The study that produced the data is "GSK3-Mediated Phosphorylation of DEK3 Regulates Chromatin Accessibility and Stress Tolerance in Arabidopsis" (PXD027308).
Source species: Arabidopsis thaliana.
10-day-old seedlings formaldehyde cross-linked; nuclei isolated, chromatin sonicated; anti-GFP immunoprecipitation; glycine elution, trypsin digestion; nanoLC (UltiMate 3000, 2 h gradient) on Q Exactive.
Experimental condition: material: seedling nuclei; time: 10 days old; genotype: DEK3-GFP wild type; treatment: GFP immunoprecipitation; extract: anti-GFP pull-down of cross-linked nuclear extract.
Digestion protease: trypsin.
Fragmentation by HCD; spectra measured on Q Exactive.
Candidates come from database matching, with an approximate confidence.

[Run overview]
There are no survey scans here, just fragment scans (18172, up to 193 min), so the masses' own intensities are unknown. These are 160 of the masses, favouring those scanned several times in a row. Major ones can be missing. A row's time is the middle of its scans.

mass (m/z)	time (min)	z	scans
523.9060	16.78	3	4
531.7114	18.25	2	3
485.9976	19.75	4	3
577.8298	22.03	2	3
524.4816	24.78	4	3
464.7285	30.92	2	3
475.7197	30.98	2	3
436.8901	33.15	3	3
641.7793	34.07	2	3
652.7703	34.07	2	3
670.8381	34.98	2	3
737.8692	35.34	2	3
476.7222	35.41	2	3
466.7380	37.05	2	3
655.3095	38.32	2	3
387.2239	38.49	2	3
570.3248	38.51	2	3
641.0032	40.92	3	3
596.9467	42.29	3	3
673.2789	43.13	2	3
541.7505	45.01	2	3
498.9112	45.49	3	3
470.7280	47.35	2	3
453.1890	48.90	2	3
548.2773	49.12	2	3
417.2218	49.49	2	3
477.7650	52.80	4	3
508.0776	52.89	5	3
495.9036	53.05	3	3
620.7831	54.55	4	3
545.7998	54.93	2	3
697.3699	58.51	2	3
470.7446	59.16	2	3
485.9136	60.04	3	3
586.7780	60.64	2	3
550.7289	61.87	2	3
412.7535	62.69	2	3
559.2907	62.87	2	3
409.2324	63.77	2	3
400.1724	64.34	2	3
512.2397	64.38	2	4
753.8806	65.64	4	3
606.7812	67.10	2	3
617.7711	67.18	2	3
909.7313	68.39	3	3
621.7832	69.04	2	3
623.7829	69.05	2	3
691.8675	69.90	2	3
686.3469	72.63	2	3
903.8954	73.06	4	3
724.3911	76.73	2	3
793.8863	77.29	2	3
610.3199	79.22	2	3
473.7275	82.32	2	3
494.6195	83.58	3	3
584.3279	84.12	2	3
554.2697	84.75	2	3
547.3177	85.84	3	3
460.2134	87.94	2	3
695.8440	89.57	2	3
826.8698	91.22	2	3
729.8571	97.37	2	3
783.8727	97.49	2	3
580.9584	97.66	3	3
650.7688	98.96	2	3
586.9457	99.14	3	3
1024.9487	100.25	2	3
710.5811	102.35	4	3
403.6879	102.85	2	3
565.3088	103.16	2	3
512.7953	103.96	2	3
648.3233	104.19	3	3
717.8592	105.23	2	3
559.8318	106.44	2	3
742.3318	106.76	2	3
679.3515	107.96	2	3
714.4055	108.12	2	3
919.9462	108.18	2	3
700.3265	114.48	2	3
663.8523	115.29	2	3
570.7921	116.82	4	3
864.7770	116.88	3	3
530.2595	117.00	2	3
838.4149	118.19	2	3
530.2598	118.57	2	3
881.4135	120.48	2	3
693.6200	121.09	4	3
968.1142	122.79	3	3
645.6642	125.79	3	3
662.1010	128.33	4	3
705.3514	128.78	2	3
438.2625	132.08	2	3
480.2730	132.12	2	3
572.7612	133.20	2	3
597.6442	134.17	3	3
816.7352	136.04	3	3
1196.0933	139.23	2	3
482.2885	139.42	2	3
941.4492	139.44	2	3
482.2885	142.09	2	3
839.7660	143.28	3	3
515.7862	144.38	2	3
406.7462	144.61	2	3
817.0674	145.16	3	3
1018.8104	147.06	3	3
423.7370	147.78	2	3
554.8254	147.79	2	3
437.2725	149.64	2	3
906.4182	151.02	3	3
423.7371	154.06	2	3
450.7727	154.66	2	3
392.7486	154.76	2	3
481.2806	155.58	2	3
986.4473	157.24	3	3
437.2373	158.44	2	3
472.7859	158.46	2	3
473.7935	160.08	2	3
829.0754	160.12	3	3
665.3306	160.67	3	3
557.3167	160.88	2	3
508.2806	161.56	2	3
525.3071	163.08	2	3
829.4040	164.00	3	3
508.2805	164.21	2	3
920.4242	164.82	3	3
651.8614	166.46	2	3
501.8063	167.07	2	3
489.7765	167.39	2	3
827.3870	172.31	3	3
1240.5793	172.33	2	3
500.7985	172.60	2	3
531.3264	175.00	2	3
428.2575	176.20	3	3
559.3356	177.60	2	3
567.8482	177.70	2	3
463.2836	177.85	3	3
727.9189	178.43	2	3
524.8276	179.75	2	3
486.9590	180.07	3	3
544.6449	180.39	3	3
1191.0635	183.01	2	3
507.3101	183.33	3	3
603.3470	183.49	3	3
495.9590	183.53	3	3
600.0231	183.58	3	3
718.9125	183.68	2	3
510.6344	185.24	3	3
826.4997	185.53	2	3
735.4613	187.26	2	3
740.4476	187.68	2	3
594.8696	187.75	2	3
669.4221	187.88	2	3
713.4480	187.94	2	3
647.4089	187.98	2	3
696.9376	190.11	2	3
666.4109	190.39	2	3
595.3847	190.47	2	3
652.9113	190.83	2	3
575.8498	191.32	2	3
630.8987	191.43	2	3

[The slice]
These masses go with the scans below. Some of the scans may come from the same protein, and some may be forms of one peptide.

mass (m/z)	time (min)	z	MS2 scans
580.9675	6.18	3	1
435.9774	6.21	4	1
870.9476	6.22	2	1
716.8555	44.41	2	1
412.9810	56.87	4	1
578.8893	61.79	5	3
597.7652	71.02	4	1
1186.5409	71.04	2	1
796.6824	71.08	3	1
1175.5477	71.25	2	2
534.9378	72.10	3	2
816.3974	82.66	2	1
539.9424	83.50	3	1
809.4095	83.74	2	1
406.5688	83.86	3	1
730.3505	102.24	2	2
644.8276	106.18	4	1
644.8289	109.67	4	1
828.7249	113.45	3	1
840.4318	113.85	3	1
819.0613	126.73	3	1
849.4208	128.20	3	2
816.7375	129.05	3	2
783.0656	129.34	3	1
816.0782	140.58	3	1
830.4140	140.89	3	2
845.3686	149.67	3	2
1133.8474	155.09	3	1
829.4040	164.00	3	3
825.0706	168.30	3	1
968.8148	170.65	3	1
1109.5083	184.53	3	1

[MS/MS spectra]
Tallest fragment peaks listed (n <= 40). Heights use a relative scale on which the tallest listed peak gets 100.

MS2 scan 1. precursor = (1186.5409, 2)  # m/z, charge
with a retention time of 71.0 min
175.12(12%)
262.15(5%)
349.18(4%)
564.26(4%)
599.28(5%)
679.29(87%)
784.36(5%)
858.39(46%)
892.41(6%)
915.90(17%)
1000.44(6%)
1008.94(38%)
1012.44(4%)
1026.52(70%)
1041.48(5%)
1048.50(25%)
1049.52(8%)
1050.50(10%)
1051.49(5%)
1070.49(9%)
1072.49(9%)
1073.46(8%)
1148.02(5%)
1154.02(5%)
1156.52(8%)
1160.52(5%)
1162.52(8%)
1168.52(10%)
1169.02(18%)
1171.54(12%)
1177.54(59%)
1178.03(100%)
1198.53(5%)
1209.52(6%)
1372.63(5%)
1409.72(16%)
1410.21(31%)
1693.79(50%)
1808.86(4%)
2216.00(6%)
Best candidate: LLEGEDAHLSSQQASGQSYSSR + a sodium ion in place of a proton (+21.982 Da) (site open)
Probability: 0.90
Peak assignments:
1178.03 → precursor-NH3++
679.29 → b6
1177.54 → precursor-H2O++
1693.79 → y16
175.12 → y1
1070.49 → y10
1156.52 → b11-H2O
1073.46 → y20++
599.28 → y5
262.15 → y2
784.36 → y7
564.26 → b5
349.18 → y3

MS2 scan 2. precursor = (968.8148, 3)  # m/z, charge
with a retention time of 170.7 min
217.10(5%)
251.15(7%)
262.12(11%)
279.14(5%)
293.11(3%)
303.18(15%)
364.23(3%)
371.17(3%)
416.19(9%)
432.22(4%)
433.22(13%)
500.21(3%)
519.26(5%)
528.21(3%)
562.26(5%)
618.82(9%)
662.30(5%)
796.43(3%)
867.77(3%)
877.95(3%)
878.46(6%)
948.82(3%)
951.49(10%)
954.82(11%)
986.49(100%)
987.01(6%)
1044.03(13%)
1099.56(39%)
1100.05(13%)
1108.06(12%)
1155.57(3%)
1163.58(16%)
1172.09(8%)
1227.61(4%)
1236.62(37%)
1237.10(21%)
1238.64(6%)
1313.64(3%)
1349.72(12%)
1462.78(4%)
Best candidate: FNK(+43.01)EQQNAFYEILHLPNLTEEQR
Probability: 0.90
Source protein: Immunoglobulin G-binding protein A (spa, P38507, Staphylococcus aureus), a common contaminant
Peak assignments:
986.49 → y8
1099.56 → y9
1236.62 → y10
1237.10 → b20++
1163.58 → b19-H2O++
303.18 → y2
433.22 → b3
1044.03 → y17++
1108.06 → y18++
1349.72 → y11
262.12 → b2
951.49 → y15++
416.19 → b3-NH3
618.82 → y10++
1172.09 → y19++
251.15 → internal-LH
987.01 → y16++
562.26 → b4
662.30 → y5
1462.78 → y12
1227.61 → y20-H2O++
432.22 → y3
796.43 → y13++
877.95 → y14++
293.11 → internal-YE
371.17 → internal-QQN
1313.64 → y21-NH3++
364.23 → internal-ILH
500.21 → internal-EQQN

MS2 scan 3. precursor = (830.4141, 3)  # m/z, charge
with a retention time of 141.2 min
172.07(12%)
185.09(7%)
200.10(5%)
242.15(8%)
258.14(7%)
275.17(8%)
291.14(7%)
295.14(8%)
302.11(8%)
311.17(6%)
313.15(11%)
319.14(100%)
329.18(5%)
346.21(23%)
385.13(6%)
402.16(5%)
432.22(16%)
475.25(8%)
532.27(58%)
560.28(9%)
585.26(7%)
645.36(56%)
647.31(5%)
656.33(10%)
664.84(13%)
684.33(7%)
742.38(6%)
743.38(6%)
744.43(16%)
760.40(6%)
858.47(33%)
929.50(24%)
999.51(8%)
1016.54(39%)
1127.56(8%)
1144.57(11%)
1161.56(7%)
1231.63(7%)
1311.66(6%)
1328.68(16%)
Best candidate: NGFIQSLK(+43.01)DDPSQSANVLGEAQK
Probability: 0.90
Source protein: Immunoglobulin G-binding protein A (spa, P38507, Staphylococcus aureus), a common contaminant
Peak assignments:
319.14 → b3
532.27 → y5
645.36 → y6
1016.54 → y10
858.47 → y8
929.50 → y9
346.21 → y3
1328.68 → y13
432.22 → b4
744.43 → y7
664.84 → y13++
172.07 → b2
313.15 → internal-PSQ
656.33 → y13-NH3++
560.28 → b5
999.51 → y10-NH3
1127.56 → y11-NH3
275.17 → y2
295.14 → internal-PSQ-H2O
302.11 → b3-NH3
475.25 → y4
242.15 → internal-IQ
1231.63 → y12
1161.56 → b10
185.09 → internal-PS
291.14 → a3
258.14 → y2-NH3
760.40 → b7
742.38 → b7-H2O
1311.66 → y13-NH3
647.31 → b6
402.16 → internal-K(+43.01)DD
200.10 → internal-AQ
329.18 → y3-NH3

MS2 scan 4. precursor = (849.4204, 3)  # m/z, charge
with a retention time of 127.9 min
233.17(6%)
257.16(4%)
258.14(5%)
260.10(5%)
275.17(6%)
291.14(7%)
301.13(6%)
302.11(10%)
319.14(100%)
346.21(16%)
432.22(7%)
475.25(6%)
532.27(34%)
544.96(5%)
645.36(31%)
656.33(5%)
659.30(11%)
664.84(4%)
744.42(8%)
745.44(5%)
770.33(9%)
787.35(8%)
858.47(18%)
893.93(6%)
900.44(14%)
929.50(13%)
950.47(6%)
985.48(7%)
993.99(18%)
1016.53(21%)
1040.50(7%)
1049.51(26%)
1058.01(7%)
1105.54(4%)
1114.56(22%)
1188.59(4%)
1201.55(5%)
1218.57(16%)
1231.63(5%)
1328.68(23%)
Best candidate: no reliable match

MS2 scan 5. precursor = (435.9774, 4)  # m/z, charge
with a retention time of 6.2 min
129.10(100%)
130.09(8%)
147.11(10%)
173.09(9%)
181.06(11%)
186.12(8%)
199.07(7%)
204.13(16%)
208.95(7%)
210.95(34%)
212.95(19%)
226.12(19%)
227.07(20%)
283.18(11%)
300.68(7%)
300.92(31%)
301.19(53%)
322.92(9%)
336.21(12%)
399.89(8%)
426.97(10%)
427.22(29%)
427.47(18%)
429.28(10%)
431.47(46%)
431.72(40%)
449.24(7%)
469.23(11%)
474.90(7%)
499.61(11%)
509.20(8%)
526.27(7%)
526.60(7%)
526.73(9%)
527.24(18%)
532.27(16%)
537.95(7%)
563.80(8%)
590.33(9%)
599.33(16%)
Best candidate: EDNKKPGKEDGNKPGK
Probability: 0.99
Source protein: Immunoglobulin G-binding protein A (spa, P38507, Staphylococcus aureus), a common contaminant
Peak assignments:
129.10 → y1-H2O
301.19 → y3
431.47 → precursor-H2O++++
431.72 → precursor-NH3++++
227.07 → b2-H2O
527.24 → internal-PGKED
532.27 → b15+++
204.13 → y2
499.61 → y14+++
283.18 → y3-H2O
147.11 → y1
429.28 → y4
186.12 → y2-H2O
130.09 → y1-NH3
563.80 → y11++
449.24 → b8++
537.95 → y15+++
300.68 → y6++

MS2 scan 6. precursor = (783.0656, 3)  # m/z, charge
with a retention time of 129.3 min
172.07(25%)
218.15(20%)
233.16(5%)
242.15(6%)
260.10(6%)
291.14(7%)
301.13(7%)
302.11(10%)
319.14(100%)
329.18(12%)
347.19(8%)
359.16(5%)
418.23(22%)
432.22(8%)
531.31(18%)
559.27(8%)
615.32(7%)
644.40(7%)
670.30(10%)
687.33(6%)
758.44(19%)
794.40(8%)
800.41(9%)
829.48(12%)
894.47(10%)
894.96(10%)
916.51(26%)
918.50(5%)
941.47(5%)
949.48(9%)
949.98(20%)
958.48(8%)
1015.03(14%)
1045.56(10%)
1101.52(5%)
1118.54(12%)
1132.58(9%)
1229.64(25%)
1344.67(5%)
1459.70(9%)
Best candidate: NGFIQSLKDDPSQ(+0.98)SANLLAEAK
Probability: 0.99
Source protein: Immunoglobulin G-binding protein A (spa, P38507, Staphylococcus aureus), a common contaminant
Peak assignments:
319.14 → b3
916.51 → y9
172.07 → b2
1229.64 → y12
418.23 → y4
218.15 → y2
949.98 → y18-NH3++
758.44 → y7
531.31 → y5
1015.03 → y19++
1118.54 → b10
829.48 → y8
329.18 → y3-H2O
302.11 → b3-NH3
1045.56 → y10
1132.58 → y11
949.48 → y18-H2O++
1459.70 → y14
432.22 → b4
958.48 → y18++
347.19 → y3
794.40 → y15++
615.32 → y12++
644.40 → y6
301.13 → b3-H2O
291.14 → a3
242.15 → internal-IQ
359.16 → internal-KDD
1344.67 → y13
1101.52 → b10-NH3

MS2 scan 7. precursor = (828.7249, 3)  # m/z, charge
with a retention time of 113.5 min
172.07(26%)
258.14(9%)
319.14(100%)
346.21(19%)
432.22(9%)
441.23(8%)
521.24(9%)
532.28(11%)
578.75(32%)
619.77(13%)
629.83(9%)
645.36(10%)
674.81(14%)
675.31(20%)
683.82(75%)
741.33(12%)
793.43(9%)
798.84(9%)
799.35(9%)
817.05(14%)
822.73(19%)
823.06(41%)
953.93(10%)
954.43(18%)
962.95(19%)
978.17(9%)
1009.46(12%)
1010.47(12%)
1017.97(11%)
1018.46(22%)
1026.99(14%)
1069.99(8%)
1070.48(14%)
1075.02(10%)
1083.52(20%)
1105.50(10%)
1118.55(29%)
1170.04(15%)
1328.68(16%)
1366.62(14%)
Compared with scan 3, the neutral mass is about 5.07 Da lighter. Shared peaks include scan 3's b2, b3, b4, y3, y5, y6 and y13.
Best candidate: NGFIQSLKDDPSQSANVLGEAQK plus a calcium ion in place of two protons (+37.947 Da), site not determined
Probability: 0.90
Source protein: Immunoglobulin G-binding protein A (spa, P38507, Staphylococcus aureus), a common contaminant
Peak assignments:
319.14 → b3
823.06 → precursor-NH3+++
578.75 → b10++
172.07 → b2
1018.46 → y19-NH3++
1083.52 → y20++
822.73 → precursor-H2O+++
962.95 → y18++
346.21 → y3
954.43 → y18-NH3++
1328.68 → y13
1026.99 → y19++
741.33 → y14++
532.28 → y5
1017.97 → y19-H2O++
1105.50 → b21++
645.36 → y6
953.93 → y18-H2O++
1075.02 → y20-NH3++
432.22 → b4
798.84 → y15++
258.14 → y2-NH3
1069.99 → b20++

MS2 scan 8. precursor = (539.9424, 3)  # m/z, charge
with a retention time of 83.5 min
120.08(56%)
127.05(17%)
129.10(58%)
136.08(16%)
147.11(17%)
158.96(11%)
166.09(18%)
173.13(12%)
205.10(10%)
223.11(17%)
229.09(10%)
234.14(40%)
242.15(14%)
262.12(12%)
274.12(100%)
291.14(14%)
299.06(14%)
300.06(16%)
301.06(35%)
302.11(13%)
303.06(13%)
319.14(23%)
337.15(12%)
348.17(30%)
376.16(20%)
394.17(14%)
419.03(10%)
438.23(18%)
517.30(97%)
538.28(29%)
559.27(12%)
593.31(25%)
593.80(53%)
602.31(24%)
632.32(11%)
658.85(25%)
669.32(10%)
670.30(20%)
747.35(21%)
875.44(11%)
Best candidate: N(-17.03)GFIQSLKDDPSVSK
Probability: 0.65
Source protein: Immunoglobulin G-binding protein A (spa, P38507, Staphylococcus aureus), a common contaminant, if the peptide is right
Peak assignments:
274.12 → a3
517.30 → y5
129.10 → y1-H2O
120.08 → F immonium
593.80 → y11-NH3++
234.14 → y2
538.28 → y10++
658.85 → y12++
593.31 → y11-H2O++
602.31 → y11++
747.35 → y7
438.23 → y8++
147.11 → y1
127.05 → a2
242.15 → internal-IQ
302.11 → b3
875.44 → y8
632.32 → y6
205.10 → internal-GF

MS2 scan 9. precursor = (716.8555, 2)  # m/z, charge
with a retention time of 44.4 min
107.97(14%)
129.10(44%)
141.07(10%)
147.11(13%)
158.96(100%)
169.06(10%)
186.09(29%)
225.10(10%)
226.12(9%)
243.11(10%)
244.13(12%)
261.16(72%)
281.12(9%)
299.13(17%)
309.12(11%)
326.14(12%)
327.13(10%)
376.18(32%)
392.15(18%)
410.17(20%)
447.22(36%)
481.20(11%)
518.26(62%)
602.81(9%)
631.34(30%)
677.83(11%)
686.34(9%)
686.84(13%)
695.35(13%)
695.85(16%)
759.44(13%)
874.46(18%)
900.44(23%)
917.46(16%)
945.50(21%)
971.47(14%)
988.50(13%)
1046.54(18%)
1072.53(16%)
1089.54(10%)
Best candidate: unidentified

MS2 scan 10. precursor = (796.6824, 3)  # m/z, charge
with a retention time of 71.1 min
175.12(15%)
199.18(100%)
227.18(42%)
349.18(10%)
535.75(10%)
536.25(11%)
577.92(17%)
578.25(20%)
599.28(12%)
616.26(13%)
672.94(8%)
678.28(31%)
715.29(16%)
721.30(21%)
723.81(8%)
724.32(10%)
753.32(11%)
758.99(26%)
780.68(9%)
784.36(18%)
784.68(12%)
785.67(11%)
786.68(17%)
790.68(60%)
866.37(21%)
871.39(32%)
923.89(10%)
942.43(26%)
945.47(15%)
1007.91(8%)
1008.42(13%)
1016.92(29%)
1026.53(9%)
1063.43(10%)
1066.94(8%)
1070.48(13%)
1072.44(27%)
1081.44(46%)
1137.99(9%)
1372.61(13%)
Compared with scan 1, the neutral mass is about 15.96 Da heavier. Shared peaks include scan 1's y1, y3, y5, y7 and y10. Shifted by that mass, divided by the ion's charge: that scan's y20++ to 1081.44.
Best candidate: LLEGEDAHLSSQQASGQSYSSR, carrying a calcium ion in place of two protons (+37.947 Da) at an undetermined site
Probability: 0.90
Peak assignments:
199.18 → a2
790.68 → precursor-H2O+++
1081.44 → y20++
227.18 → b2
871.39 → y8
678.28 → y19+++
1016.92 → y19++
1072.44 → y20-H2O++
942.43 → y9
758.99 → y21+++
721.30 → y20+++
784.36 → y7
175.12 → y1
1008.42 → y19-H2O++ iso1
1070.48 → y10
1372.61 → y13
599.28 → y5
536.25 → y10++ iso1
535.75 → y10++
923.89 → y17++
349.18 → y3
1137.99 → y21++
723.81 → b13++
1007.91 → y19-H2O++

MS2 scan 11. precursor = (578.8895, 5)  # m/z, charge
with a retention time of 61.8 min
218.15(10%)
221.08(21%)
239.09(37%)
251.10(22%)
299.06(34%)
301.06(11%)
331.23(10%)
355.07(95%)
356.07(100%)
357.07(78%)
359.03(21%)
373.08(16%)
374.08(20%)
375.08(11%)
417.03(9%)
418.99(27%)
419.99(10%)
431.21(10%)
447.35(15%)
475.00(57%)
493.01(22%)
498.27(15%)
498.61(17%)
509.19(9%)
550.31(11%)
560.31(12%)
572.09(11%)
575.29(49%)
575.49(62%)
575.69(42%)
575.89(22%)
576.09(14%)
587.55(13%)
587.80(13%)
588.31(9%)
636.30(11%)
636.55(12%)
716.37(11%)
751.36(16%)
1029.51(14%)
Best candidate: EDGNKPGKEDGN(+0.98)GVHVVKPGDTVNDIAK
Probability: 0.40
Other candidates: EDGN(+0.98)KPGKEDGNGVHVVKPGDTVNDIAK 0.10
The fragments leave the site open.
Source protein: Immunoglobulin G-binding protein A (spa, P38507, Staphylococcus aureus), a common contaminant, if the peptide is right
Peak assignments (top candidate):
575.49 → precursor-NH3^5
575.29 → precursor-H2O^5
575.69 → precursor-NH3^5 iso1
575.89 → precursor-NH3^5 iso2
498.61 → y14+++ iso1
498.27 → y14+++
576.09 → precursor-NH3^5 iso3
1029.51 → y10
560.31 → y5
550.31 → y16+++
218.15 → y2
331.23 → y3

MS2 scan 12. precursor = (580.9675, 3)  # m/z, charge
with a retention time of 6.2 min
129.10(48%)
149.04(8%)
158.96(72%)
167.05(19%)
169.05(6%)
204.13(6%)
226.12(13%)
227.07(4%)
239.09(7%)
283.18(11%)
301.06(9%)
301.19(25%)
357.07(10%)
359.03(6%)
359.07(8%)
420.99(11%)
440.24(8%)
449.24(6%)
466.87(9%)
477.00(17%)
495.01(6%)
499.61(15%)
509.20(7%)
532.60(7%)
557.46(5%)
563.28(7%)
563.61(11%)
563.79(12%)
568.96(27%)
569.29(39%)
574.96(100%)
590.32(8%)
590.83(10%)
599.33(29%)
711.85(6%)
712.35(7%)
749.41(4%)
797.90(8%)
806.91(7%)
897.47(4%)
Best candidate: EDGNKPGKEDNKKPGK
Probability: 0.50
Other candidates: EDNKKPGKEDGNKPGK 0.25
The fragments do not clearly separate these candidates.
Source protein: Immunoglobulin G-binding protein A (spa, P38507, Staphylococcus aureus), a common contaminant, if the peptide is right
Peak assignments (top candidate):
574.96 → precursor-H2O+++
129.10 → y1-H2O
599.33 → y11++
301.19 → y3
499.61 → y14+++
283.18 → y3-H2O
590.83 → y11-NH3++
590.32 → y11-H2O++
797.90 → b15++
712.35 → b13-NH3++
711.85 → b13-H2O++
204.13 → y2
449.24 → y8-H2O++
897.47 → y8-H2O
227.07 → b2-H2O

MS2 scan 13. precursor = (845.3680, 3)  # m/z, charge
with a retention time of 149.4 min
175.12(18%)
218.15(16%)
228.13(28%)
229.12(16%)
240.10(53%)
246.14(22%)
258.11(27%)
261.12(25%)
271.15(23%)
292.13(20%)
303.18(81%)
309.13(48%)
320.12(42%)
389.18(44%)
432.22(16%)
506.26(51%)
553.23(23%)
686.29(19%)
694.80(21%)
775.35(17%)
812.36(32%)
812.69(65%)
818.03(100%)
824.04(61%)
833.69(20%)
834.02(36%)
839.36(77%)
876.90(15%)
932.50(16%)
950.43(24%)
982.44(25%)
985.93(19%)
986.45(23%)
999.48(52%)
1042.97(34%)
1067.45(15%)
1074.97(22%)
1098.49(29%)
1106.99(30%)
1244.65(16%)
Best candidate: EQQNAFYEILNM(+15.99)PNLNEEQR + a calcium ion in place of two protons (+37.947 Da) (site open)
Probability: 0.40
Source protein: Immunoglobulin G-binding protein A (spa, P38507, Staphylococcus aureus), a common contaminant, if the peptide is right
Peak assignments:
303.18 → y2
839.36 → precursor-H2O+++
824.04 → precursor-CH4SO+++
240.10 → b2-H2O
999.48 → y8
1042.97 → y17-CH4SO++
258.11 → b2
982.44 → y15++
950.43 → y15-CH4SO++
553.23 → b5-H2O
1074.97 → y17++
175.12 → y1
432.22 → y3

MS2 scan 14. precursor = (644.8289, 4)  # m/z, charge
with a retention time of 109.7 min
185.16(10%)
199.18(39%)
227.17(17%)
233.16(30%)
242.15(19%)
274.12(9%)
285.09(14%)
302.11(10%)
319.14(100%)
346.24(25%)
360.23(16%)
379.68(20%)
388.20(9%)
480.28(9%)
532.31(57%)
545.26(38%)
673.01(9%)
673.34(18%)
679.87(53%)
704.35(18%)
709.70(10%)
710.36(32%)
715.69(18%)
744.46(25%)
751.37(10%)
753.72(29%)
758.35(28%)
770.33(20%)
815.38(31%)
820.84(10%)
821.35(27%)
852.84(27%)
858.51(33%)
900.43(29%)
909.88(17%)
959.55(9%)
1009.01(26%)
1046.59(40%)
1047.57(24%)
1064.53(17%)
Best candidate: NGFIQSLK(+100.02)DDPSQSTNVLGEAKK
Probability: 0.35
Source protein: Immunoglobulin G-binding protein A (spa, P38507, Staphylococcus aureus), a common contaminant, if the peptide is right
Peak assignments:
319.14 → b3
532.31 → y5
679.87 → y13++
1046.59 → y10
858.51 → y8
900.43 → y16-NH3++
1009.01 → y18++
346.24 → y3
744.46 → y7
242.15 → internal-IQ
673.34 → y18+++ iso1
715.69 → y19+++
1064.53 → y19-NH3++
302.11 → b3-NH3
959.55 → y9
480.28 → y9++
673.01 → y18+++

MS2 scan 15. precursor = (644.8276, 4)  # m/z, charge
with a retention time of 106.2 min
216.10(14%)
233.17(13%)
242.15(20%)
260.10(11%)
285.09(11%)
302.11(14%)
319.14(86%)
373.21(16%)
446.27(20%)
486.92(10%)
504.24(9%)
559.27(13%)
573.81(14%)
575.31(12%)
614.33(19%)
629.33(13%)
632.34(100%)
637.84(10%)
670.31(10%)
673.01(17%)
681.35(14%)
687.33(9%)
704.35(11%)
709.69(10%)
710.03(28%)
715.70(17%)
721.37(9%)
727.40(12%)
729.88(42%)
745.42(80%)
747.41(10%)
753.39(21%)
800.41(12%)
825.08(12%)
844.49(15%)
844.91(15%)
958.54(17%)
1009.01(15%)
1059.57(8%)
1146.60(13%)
Best candidate: NGFIQSLKDDPSQSTNVLGEAK(+100.02)K
Probability: 0.40
Source protein: Immunoglobulin G-binding protein A (spa, P38507, Staphylococcus aureus), a common contaminant, if the peptide is right
Peak assignments:
632.34 → y5
319.14 → b3
745.42 → y6
729.88 → y13++
753.39 → y20+++
242.15 → internal-IQ
614.33 → y5-H2O
958.54 → y8
673.01 → y18+++
715.70 → y19+++
373.21 → y6++
1009.01 → y18++
844.91 → y15++
844.49 → y7
216.10 → internal-QS
573.81 → y10++
681.35 → y12++
302.11 → b3-NH3
629.33 → y11-NH3++
1146.60 → y10
575.31 → y4
727.40 → y6-H2O
637.84 → y11++
486.92 → y13+++
721.37 → y13-NH3++
1059.57 → y9

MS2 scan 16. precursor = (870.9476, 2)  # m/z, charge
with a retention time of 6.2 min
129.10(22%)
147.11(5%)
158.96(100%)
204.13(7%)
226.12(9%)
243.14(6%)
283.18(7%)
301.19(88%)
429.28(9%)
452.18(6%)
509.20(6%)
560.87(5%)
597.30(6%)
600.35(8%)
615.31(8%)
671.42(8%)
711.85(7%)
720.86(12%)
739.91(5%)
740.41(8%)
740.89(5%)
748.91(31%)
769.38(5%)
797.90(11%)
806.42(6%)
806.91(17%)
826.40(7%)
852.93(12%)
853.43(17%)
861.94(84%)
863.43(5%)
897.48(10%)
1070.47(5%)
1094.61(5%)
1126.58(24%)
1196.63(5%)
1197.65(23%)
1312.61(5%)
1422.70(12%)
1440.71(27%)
The same neutral mass as scan 5, in a different charge state and at about the same time. The peaks in common include scan 5's y1, y2, y3 and y4.
Best candidate: EDNKKPGKEDGNKPGK
Probability: 0.75
Other candidates: EDGNKPGKEDNKKPGK 0.15
The fragments do not clearly separate these candidates.
Source protein: Immunoglobulin G-binding protein A (spa, P38507, Staphylococcus aureus), a common contaminant, if the peptide is right
Peak assignments (top candidate):
301.19 → y3
861.94 → precursor-H2O++
748.91 → y14++
1440.71 → b13
1126.58 → y11
129.10 → y1-H2O
1422.70 → b13-H2O
720.86 → b13++
797.90 → b15++
897.48 → b8
429.28 → y4
615.31 → b5
600.35 → y6
740.41 → y14-H2O++ iso1
826.40 → y8-H2O
283.18 → y3-H2O
204.13 → y2
711.85 → b13-H2O++
243.14 → internal-NK
806.42 → y15++
597.30 → b5-H2O
147.11 → y1
739.91 → y14-H2O++
769.38 → b7
1312.61 → b12

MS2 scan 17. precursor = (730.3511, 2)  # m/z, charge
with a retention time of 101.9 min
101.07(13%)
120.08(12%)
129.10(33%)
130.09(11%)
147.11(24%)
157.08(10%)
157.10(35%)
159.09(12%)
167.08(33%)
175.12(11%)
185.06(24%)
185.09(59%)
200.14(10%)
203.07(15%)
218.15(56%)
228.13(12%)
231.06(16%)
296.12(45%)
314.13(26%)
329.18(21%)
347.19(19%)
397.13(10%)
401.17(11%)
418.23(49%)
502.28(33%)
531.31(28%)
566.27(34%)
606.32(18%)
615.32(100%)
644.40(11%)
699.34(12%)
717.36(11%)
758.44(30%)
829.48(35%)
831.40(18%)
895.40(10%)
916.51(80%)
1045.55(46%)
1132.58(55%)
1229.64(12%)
Against scan 6, this peptide measures about 887.49 Da lighter. Recurring here: that scan's y6, y7, y8, y9, y10, y11, y12 and y12++. Moved by the same mass: that scan's b10 to 231.06 (b2 here).
Best candidate: DDPSQ(+0.98)SANLLAEAK
Probability: 0.99
Source protein: Immunoglobulin G-binding protein A (spa, P38507, Staphylococcus aureus), a common contaminant
Peak assignments:
615.32 → y12++
916.51 → y9
185.09 → internal-PS
218.15 → y2
1132.58 → y11
418.23 → y4
1045.55 → y10
296.12 → internal-PSQ(+0.98)-H2O
829.48 → y8
157.10 → internal-PS-CO
167.08 → internal-PS-H2O
129.10 → y1-H2O
758.44 → y7
531.31 → y5
314.13 → internal-PSQ(+0.98)
147.11 → y1
329.18 → y3-H2O
347.19 → y3
606.32 → y12-H2O++
231.06 → b2
203.07 → a2
228.13 → internal-NL
1229.64 → y12
401.17 → internal-PSQ(+0.98)S
130.09 → y1-NH3
644.40 → y6
397.13 → b4-H2O
200.14 → y2-H2O

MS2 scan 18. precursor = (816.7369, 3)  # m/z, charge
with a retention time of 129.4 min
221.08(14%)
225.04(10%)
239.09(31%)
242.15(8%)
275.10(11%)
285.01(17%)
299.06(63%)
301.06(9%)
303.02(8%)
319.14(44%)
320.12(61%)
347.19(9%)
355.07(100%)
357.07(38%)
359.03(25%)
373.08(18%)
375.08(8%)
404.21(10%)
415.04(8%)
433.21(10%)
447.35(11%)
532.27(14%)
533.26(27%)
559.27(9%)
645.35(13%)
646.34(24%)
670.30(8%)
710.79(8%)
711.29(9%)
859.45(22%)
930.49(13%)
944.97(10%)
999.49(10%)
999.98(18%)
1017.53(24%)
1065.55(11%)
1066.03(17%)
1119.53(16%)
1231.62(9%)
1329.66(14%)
Best candidate: none found

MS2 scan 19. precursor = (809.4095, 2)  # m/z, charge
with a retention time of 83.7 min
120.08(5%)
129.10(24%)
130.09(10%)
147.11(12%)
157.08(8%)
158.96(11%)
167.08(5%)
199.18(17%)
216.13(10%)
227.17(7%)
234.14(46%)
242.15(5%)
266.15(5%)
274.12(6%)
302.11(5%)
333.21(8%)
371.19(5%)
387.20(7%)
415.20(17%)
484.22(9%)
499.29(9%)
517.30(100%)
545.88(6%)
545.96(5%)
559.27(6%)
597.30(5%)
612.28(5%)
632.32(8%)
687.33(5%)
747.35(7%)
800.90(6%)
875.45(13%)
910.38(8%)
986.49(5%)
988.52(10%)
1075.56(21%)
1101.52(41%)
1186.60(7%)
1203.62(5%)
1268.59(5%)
Best candidate: N(-17.03)GFIQSLKDDPSVSK
Probability: 0.70
Source protein: Immunoglobulin G-binding protein A (spa, P38507, Staphylococcus aureus), a common contaminant, if the peptide is right
Peak assignments:
517.30 → y5
234.14 → y2
1101.52 → b10
129.10 → y1-H2O
1075.56 → y10
415.20 → b4
875.45 → y8
147.11 → y1
216.13 → y2-H2O
130.09 → y1-NH3
499.29 → y5-H2O
632.32 → y6
333.21 → y3
1186.60 → y11-NH3
747.35 → y7
387.20 → a4
274.12 → a3
120.08 → F immonium
302.11 → b3
242.15 → internal-IQ
1203.62 → y11
612.28 → b6-H2O
986.49 → b9
371.19 → internal-PSVS

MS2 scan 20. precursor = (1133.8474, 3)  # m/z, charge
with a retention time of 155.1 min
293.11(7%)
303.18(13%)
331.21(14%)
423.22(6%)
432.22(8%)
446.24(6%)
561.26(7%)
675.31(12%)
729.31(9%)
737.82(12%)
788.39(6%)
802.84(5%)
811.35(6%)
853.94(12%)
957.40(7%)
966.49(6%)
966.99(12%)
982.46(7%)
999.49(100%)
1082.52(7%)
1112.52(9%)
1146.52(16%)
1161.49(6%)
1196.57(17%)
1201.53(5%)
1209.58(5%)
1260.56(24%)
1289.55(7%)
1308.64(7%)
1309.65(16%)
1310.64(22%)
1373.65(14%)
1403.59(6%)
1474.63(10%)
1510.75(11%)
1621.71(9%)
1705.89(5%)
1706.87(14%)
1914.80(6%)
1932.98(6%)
Best candidate: ADNNFNK(+100.02)EQQNAFYEILNM(+15.99)PNLNEEQR
Probability: 0.60
Source protein: Immunoglobulin G-binding protein A (spa, P38507, Staphylococcus aureus), a common contaminant, if the peptide is right
Peak assignments:
999.49 → y8
1260.56 → y10
1310.64 → y11-CH4SO iso1
1196.57 → y10-CH4SO
1146.52 → y9
1309.65 → y11-CH4SO
1373.65 → y11
303.18 → y2
675.31 → y5
737.82 → b12++
1474.63 → b12
1112.52 → precursor-CH4SO+++
1621.71 → b13
729.31 → b12-NH3++
432.22 → y3
957.40 → b15++
1289.55 → b10
982.46 → y8-NH3
1082.52 → y9-CH4SO
561.26 → y4
293.11 → internal-YE
1161.49 → b9
1403.59 → b11
788.39 → y6
811.35 → b13++
802.84 → b13-NH3++

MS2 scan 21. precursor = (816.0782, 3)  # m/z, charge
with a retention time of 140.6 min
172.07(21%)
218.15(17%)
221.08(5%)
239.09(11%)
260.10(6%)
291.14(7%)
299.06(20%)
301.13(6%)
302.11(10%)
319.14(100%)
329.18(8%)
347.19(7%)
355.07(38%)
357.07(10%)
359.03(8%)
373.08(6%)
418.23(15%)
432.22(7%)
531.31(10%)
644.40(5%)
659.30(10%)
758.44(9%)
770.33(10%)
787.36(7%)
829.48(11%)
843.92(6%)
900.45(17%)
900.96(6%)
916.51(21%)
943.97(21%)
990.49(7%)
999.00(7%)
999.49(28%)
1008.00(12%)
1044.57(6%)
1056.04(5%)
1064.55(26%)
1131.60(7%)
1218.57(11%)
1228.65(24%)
Best candidate: unknown

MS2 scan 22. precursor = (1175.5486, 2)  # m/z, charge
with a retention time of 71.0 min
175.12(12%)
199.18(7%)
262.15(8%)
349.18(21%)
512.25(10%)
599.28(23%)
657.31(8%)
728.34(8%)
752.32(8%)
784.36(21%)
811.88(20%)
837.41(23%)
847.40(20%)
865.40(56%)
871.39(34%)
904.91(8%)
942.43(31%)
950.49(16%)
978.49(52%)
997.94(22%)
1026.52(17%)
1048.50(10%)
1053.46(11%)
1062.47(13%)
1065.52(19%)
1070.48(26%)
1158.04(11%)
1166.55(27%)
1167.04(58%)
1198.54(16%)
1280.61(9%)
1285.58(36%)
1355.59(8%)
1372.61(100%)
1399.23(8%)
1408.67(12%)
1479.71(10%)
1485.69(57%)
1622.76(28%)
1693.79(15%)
Relative to scan 1, the neutral mass is about 21.98 Da lighter. The peaks in common include that scan's y1, y2, y3, y5, y7, y10 and y16. Moved by the same mass, divided by the ion's charge: that scan's b6 to 657.31, y20++ to 1062.47.
Best candidate: LLEGEDAHLSSQQASGQSYSSR
Probability: 0.99
Peak assignments:
1372.61 → y13
1167.04 → precursor-NH3++
1485.69 → y14
865.40 → b8
978.49 → b9
1285.58 → y12
871.39 → y8
942.43 → y9
1622.76 → y15
1166.55 → precursor-H2O++
1070.48 → y10
837.41 → a8
599.28 → y5
997.94 → y19++
784.36 → y7
349.18 → y3
847.40 → y16++
811.88 → y15++
1065.52 → b10
1198.54 → y11
950.49 → a9
1693.79 → y16
1062.47 → y20++
1408.67 → b13
175.12 → y1
1053.46 → y10-NH3
1479.71 → b14
512.25 → y4
1280.61 → b12
728.34 → b7
657.31 → b6
904.91 → y17++
262.15 → y2
199.18 → a2

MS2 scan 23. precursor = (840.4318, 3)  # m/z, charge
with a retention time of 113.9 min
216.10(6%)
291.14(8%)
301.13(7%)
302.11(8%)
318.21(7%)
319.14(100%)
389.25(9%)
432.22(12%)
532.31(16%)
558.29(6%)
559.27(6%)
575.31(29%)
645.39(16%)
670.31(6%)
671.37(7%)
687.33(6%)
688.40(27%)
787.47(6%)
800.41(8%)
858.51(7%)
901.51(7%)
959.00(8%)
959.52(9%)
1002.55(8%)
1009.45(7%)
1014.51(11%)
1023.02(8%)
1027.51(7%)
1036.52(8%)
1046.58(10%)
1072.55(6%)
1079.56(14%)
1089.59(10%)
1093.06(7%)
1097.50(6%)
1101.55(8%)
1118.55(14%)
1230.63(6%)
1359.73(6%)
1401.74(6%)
Best candidate: NGFIQSLKDDPSQSTNVLGEAK(+43.01)K
Probability: 0.90
Source protein: Immunoglobulin G-binding protein A (spa, P38507, Staphylococcus aureus), a common contaminant
Peak assignments:
319.14 → b3
575.31 → y5
688.40 → y6
1118.55 → b10
432.22 → b4
1089.59 → y10
389.25 → y3
1002.55 → y9
291.14 → a3
302.11 → b3-NH3
301.13 → b3-H2O
671.37 → y6-NH3
901.51 → y8
318.21 → y2
787.47 → y7
1401.74 → y13
558.29 → y5-NH3
216.10 → internal-QS

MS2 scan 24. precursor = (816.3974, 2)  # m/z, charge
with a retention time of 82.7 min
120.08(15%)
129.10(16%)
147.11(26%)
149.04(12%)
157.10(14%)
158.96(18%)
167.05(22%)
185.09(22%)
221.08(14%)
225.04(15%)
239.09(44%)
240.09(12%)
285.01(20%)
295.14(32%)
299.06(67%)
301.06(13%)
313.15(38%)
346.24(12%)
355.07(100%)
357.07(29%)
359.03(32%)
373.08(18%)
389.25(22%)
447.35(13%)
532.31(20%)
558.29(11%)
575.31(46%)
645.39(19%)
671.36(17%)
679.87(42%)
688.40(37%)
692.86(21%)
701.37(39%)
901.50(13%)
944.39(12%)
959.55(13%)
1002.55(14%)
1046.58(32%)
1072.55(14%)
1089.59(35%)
Against scan 23, the neutral mass is about 887.49 Da lighter. The peaks in common include scan 23's y3, y5, y6, y8, y9 and y10.
Best candidate: DDPSQSTNVLGEAK(+43.01)K
Probability: 0.85
Source protein: Immunoglobulin G-binding protein A (spa, P38507, Staphylococcus aureus), a common contaminant
Peak assignments:
575.31 → y5
701.37 → y13++
313.15 → internal-PSQ
688.40 → y6
1089.59 → y10
295.14 → internal-PSQ-H2O
147.11 → y1
389.25 → y3
692.86 → y13-NH3++
129.10 → y1-H2O
1072.55 → y10-NH3
1002.55 → y9
901.50 → y8
944.39 → b9
558.29 → y5-NH3

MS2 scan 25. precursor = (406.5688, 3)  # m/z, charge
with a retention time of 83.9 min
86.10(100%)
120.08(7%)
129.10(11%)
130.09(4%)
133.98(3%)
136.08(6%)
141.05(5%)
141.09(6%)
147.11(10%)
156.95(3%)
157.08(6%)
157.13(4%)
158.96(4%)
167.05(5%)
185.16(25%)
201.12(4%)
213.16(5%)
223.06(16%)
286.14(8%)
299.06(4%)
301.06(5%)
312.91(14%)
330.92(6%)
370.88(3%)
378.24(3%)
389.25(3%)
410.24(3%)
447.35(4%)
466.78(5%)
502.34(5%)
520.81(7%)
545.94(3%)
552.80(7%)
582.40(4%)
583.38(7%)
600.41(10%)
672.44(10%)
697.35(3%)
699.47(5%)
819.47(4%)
Best candidate: LGDIM(+15.99)GLLNKK
Probability: 0.99
Source protein: Large ribosomal subunit protein bL19cy (At5g47190, Q8RXX5)
Peak assignments:
86.10 → L/I immonium
129.10 → y1-H2O
147.11 → y1
672.44 → y6
286.14 → b3
552.80 → y10++
520.81 → y10-CH4SO++
502.34 → y4
466.78 → y8++
819.47 → y7
130.09 → y1-NH3
410.24 → y7++
378.24 → y7-CH4SO++
389.25 → y3

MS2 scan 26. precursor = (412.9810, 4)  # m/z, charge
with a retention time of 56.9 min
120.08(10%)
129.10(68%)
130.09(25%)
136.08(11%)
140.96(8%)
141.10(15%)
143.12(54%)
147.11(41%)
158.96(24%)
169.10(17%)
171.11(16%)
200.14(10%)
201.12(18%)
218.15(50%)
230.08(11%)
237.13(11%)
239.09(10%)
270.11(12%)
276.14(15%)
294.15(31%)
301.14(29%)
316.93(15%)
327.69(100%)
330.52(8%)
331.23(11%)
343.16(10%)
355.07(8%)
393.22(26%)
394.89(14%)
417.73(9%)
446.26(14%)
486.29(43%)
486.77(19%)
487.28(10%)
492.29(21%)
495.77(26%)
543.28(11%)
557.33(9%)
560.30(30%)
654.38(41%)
Best candidate: GVHVVKPGDTVNDIAK
Probability: 0.99
Source protein: Immunoglobulin G-binding protein A (spa, P38507, Staphylococcus aureus), a common contaminant
Peak assignments:
129.10 → a2
218.15 → y2
147.11 → y1
294.15 → b3
560.30 → y5
495.77 → b10++
393.22 → b4
130.09 → y1-NH3
492.29 → b5
486.77 → b10-H2O++
201.12 → y2-NH3
276.14 → b3-H2O
446.26 → y4
270.11 → internal-PGD
331.23 → y3
230.08 → internal-ND
543.28 → y5-NH3
237.13 → internal-VH
343.16 → internal-NDI
200.14 → y2-H2O

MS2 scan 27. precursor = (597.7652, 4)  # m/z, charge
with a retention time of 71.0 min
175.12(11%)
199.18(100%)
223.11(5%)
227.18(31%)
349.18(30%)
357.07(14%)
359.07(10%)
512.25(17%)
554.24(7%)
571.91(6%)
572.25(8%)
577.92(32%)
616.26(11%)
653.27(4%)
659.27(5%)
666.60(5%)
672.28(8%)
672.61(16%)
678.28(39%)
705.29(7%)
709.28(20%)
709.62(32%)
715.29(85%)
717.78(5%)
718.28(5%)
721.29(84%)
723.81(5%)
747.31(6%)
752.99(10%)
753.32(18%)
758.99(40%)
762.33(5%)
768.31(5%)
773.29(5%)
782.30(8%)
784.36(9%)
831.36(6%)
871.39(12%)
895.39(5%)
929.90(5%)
Same neutral mass and time as scan 10, whose b2, b13++, y3, y7, y8, y19+++, y20+++ and y21+++ recur. So this is probably the same peptide, though this scan can't settle it alone.
Best candidate: not identified

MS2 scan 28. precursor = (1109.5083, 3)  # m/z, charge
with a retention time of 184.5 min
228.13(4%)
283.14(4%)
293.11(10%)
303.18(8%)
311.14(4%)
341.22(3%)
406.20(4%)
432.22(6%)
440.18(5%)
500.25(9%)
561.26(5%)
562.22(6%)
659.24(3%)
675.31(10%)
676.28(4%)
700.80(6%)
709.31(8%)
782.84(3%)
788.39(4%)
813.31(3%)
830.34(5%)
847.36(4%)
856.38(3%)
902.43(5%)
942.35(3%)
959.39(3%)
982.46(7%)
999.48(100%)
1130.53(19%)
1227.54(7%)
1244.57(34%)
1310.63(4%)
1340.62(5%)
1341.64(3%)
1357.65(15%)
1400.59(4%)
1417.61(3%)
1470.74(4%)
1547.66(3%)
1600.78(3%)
Best candidate: ADNNFNK(+43.01)EQQNAFYEILNMPNLNEEQR
Probability: 0.90
Source protein: Immunoglobulin G-binding protein A (spa, P38507, Staphylococcus aureus), a common contaminant
Peak assignments:
999.48 → y8
1244.57 → y10
1130.53 → y9
1357.65 → y11
675.31 → y5
293.11 → internal-YE
500.25 → y8++
709.31 → b12++
303.18 → y2
982.46 → y8-NH3
1227.54 → y10-NH3
700.80 → b12-NH3++
432.22 → y3
562.22 → b5
830.34 → b7-NH3
440.18 → internal-FYE
561.26 → y4
902.43 → y7
1340.62 → y11-NH3
1470.74 → y12
228.13 → internal-LN
311.14 → internal-FY
283.14 → internal-FY-CO
788.39 → y6
406.20 → internal-YEI
1400.59 → b12-NH3
959.39 → b8-NH3
1417.61 → b12
659.24 → b6-NH3
1547.66 → b13-NH3
341.22 → internal-ILN
782.84 → b13++

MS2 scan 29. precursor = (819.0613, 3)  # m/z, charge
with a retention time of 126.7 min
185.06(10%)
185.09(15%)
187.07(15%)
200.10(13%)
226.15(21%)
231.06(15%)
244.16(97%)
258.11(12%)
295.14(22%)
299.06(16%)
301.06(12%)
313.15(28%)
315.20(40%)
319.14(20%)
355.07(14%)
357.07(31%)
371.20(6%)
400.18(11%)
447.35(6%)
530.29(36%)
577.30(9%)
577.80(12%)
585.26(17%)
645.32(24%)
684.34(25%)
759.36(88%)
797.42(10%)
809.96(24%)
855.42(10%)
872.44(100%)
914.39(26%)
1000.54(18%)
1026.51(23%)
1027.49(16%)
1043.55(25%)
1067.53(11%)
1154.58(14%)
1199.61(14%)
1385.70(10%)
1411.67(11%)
Best candidate: DDPSQSANVLGEAQK(+43.01)LNDSQAPK
Probability: 0.40
Source protein: Immunoglobulin G-binding protein A (spa, P38507, Staphylococcus aureus), a common contaminant, if the peptide is right
Peak assignments:
872.44 → y8
244.16 → y2
759.36 → y7
315.20 → y3
530.29 → y5
313.15 → internal-PSQ
914.39 → b9
1043.55 → y9
645.32 → y6
295.14 → internal-PSQ-H2O
226.15 → y2-H2O
585.26 → internal-PSQSAN
187.07 → internal-GE
185.09 → internal-PS
231.06 → b2
1154.58 → y10-NH3
200.10 → internal-AQ
577.80 → y10-NH3++
258.11 → internal-GEA
1411.67 → y13-NH3
400.18 → internal-PSQS
855.42 → y8-NH3
577.30 → y10-H2O++

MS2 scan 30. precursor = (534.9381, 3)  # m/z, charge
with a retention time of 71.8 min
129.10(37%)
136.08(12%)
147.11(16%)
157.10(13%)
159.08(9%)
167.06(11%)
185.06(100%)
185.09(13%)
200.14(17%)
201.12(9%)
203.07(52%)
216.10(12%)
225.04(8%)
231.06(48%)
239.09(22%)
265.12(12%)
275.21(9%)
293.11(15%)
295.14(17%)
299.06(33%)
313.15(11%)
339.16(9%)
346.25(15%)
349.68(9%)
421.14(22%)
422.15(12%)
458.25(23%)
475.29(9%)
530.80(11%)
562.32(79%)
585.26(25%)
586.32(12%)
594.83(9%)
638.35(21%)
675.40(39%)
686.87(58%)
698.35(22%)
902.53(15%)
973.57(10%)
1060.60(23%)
Best candidate: DDPSQSTNVLGE(+14.02)AKK
Probability: 0.40
Source protein: Immunoglobulin G-binding protein A (spa, P38507, Staphylococcus aureus), a common contaminant, if the peptide is right
Peak assignments:
686.87 → y13++
203.07 → a2
231.06 → b2
129.10 → y1-H2O
1060.60 → y10
458.25 → y13+++
638.35 → y12++
295.14 → internal-PSQ-H2O
147.11 → y1
346.25 → y3
586.32 → y11-NH3++
530.80 → y10++
313.15 → internal-PSQ
973.57 → y9
594.83 → y11++
275.21 → y2

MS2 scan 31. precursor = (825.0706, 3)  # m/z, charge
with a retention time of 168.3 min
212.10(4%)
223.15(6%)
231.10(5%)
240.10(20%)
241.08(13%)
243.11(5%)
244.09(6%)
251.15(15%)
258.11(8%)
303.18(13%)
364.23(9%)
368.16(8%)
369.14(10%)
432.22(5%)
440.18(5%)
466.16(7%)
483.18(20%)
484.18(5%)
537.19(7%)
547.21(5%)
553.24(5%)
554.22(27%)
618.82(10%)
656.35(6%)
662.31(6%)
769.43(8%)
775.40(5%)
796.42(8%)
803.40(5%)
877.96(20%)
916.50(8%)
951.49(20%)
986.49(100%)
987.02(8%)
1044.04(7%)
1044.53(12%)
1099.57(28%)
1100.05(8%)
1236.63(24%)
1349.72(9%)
Relative to scan 2, this peptide measures about 431.23 Da lighter. Recurring here: scan 2's y9, y10, y10++, y11, y13++, y14++, y15++ and y16++.
Best candidate: EQQN(+0.98)AFYEILHLPNLTEEQR
Probability: 0.70
Other candidates: EQQ(+0.98)NAFYEILHLPNLTEEQR 0.25
The fragments leave the site open.
Source protein: Immunoglobulin G-binding protein A (spa, P38507, Staphylococcus aureus), a common contaminant
Peak assignments (top candidate):
986.49 → y8
1099.57 → y9
554.22 → b5-H2O
1236.63 → y10
877.96 → y14++
483.18 → b4-H2O
240.10 → b2-H2O
951.49 → y15++
251.15 → internal-LH
303.18 → y2
241.08 → b2-NH3
1044.53 → y17++
618.82 → y10++
369.14 → b3-NH3
364.23 → internal-ILH
1349.72 → y11
987.02 → y16++
796.42 → y13++
368.16 → b3-H2O
258.11 → b2
662.31 → y5
244.09 → internal-QN(+0.98)
223.15 → internal-LH-CO
231.10 → internal-TE
440.18 → internal-FYE
432.22 → y3
775.40 → y6
212.10 → internal-PN

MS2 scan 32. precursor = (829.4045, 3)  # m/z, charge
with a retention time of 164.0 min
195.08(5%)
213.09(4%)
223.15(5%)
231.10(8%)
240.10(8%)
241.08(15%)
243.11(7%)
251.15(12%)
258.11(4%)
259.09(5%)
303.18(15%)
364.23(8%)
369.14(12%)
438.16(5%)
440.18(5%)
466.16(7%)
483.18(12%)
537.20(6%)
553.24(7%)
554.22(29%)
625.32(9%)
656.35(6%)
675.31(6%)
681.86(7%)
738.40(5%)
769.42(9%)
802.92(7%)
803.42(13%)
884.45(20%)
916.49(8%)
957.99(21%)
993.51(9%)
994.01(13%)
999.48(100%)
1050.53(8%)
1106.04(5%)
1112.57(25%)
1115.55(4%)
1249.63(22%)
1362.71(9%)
Best candidate: EQQ(+0.98)NAFYEILHLPNLNEEQR
Probability: 0.75
Other candidates: EQ(+0.98)QNAFYEILHLPNLNEEQR 0.20
The fragments leave the site open.
Source protein: Immunoglobulin G-binding protein A (spa, P38507, Staphylococcus aureus), a common contaminant
Peak assignments (top candidate):
999.48 → y8
554.22 → b5-H2O
1112.57 → y9
1249.63 → y10
957.99 → y15++
884.45 → y14++
303.18 → y2
241.08 → b2-NH3
994.01 → y16++ iso1
803.42 → y13++ iso1
369.14 → b3-H2O
251.15 → internal-LH
483.18 → b4-H2O
993.51 → y16++
625.32 → y10++
1362.71 → y11
231.10 → internal-EE-CO
1050.53 → y17++
364.23 → internal-ILH
240.10 → b2-H2O
802.92 → y13++
681.86 → y11++
675.31 → y5
1106.04 → y18-H2O++
738.40 → y12++
440.18 → internal-FYE
223.15 → internal-LH-CO
259.09 → internal-EE
258.11 → b2

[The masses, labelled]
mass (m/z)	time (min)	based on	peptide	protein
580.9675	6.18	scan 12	EDGNKPGKEDNKKPGK (uncertain)	spa of Staphylococcus aureus, a contaminant, if the peptide is right
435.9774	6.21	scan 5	EDNKKPGKEDGNKPGK	spa of Staphylococcus aureus, a contaminant
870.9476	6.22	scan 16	EDNKKPGKEDGNKPGK (uncertain)	spa of Staphylococcus aureus, a contaminant, if the peptide is right
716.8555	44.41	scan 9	unknown	-
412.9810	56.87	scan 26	GVHVVKPGDTVNDIAK	spa of Staphylococcus aureus, a contaminant
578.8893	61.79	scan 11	EDGNKPGKEDGN(+0.98)GVHVVKPGDTVNDIAK (only a guess)	spa of Staphylococcus aureus, a contaminant, if the peptide is right
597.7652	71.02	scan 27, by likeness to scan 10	LLEGEDAHLSSQQASGQSYSSR and a calcium ion in place of two protons (+37.947 Da), position not fixed by the fragments	-
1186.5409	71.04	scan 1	LLEGEDAHLSSQQASGQSYSSR plus a sodium ion in place of a proton (+21.982 Da), site not determined	-
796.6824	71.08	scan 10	LLEGEDAHLSSQQASGQSYSSR with a calcium ion in place of two protons (+37.947 Da); the site is not settled	-
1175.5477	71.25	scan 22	LLEGEDAHLSSQQASGQSYSSR	-
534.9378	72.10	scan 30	DDPSQSTNVLGE(+14.02)AKK (only a guess)	spa of Staphylococcus aureus, a contaminant, if the peptide is right
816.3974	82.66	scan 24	DDPSQSTNVLGEAK(+43.01)K	spa of Staphylococcus aureus, a contaminant
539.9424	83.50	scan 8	N(-17.03)GFIQSLKDDPSVSK (uncertain)	spa of Staphylococcus aureus, a contaminant, if the peptide is right
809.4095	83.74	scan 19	N(-17.03)GFIQSLKDDPSVSK (uncertain)	spa of Staphylococcus aureus, a contaminant, if the peptide is right
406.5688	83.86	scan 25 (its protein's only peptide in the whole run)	LGDIM(+15.99)GLLNKK	At5g47190 (rests on one peptide)
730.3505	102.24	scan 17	DDPSQ(+0.98)SANLLAEAK	spa of Staphylococcus aureus, a contaminant
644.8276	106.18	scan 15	NGFIQSLKDDPSQSTNVLGEAK(+100.02)K (only a guess)	spa of Staphylococcus aureus, a contaminant, if the peptide is right
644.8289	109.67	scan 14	NGFIQSLK(+100.02)DDPSQSTNVLGEAKK (only a guess)	spa of Staphylococcus aureus, a contaminant, if the peptide is right
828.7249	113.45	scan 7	NGFIQSLKDDPSQSANVLGEAQK + a calcium ion in place of two protons (+37.947 Da) (site open)	spa of Staphylococcus aureus, a contaminant
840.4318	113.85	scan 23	NGFIQSLKDDPSQSTNVLGEAK(+43.01)K	spa of Staphylococcus aureus, a contaminant
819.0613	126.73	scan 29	DDPSQSANVLGEAQK(+43.01)LNDSQAPK (only a guess)	spa of Staphylococcus aureus, a contaminant, if the peptide is right
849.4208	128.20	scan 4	unknown	-
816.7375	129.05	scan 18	unknown	-
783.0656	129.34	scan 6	NGFIQSLKDDPSQ(+0.98)SANLLAEAK	spa of Staphylococcus aureus, a contaminant
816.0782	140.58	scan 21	unknown	-
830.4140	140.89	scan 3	NGFIQSLK(+43.01)DDPSQSANVLGEAQK	spa of Staphylococcus aureus, a contaminant
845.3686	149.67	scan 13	EQQNAFYEILNM(+15.99)PNLNEEQR with a calcium ion in place of two protons (+37.947 Da); the site is not settled (only a guess)	spa of Staphylococcus aureus, a contaminant, if the peptide is right
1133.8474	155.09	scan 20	ADNNFNK(+100.02)EQQNAFYEILNM(+15.99)PNLNEEQR (uncertain)	spa of Staphylococcus aureus, a contaminant, if the peptide is right
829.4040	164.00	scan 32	EQQ(+0.98)NAFYEILHLPNLNEEQR (site uncertain)	spa of Staphylococcus aureus, a contaminant
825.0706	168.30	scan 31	EQQN(+0.98)AFYEILHLPNLTEEQR (site uncertain)	spa of Staphylococcus aureus, a contaminant
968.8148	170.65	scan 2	FNK(+43.01)EQQNAFYEILHLPNLTEEQR	spa of Staphylococcus aureus, a contaminant
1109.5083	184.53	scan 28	ADNNFNK(+43.01)EQQNAFYEILNMPNLNEEQR	spa of Staphylococcus aureus, a contaminant

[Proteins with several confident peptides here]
- Scans 2, 3, 5, 6, 7, 17, 23, 24, 26, 28, 31 and 32: 11 peptides of Immunoglobulin G-binding protein A (spa, P38507, Staphylococcus aureus), a common contaminant. These scans cover residues 62-84, 123-145, 154-202, 219-238, 274-296, 353-368 and 413-428 of its 508 residues. Scans 8, 11, 12, 13, 14, 15, 16, 19, 20, 29 and 30 may belong here too.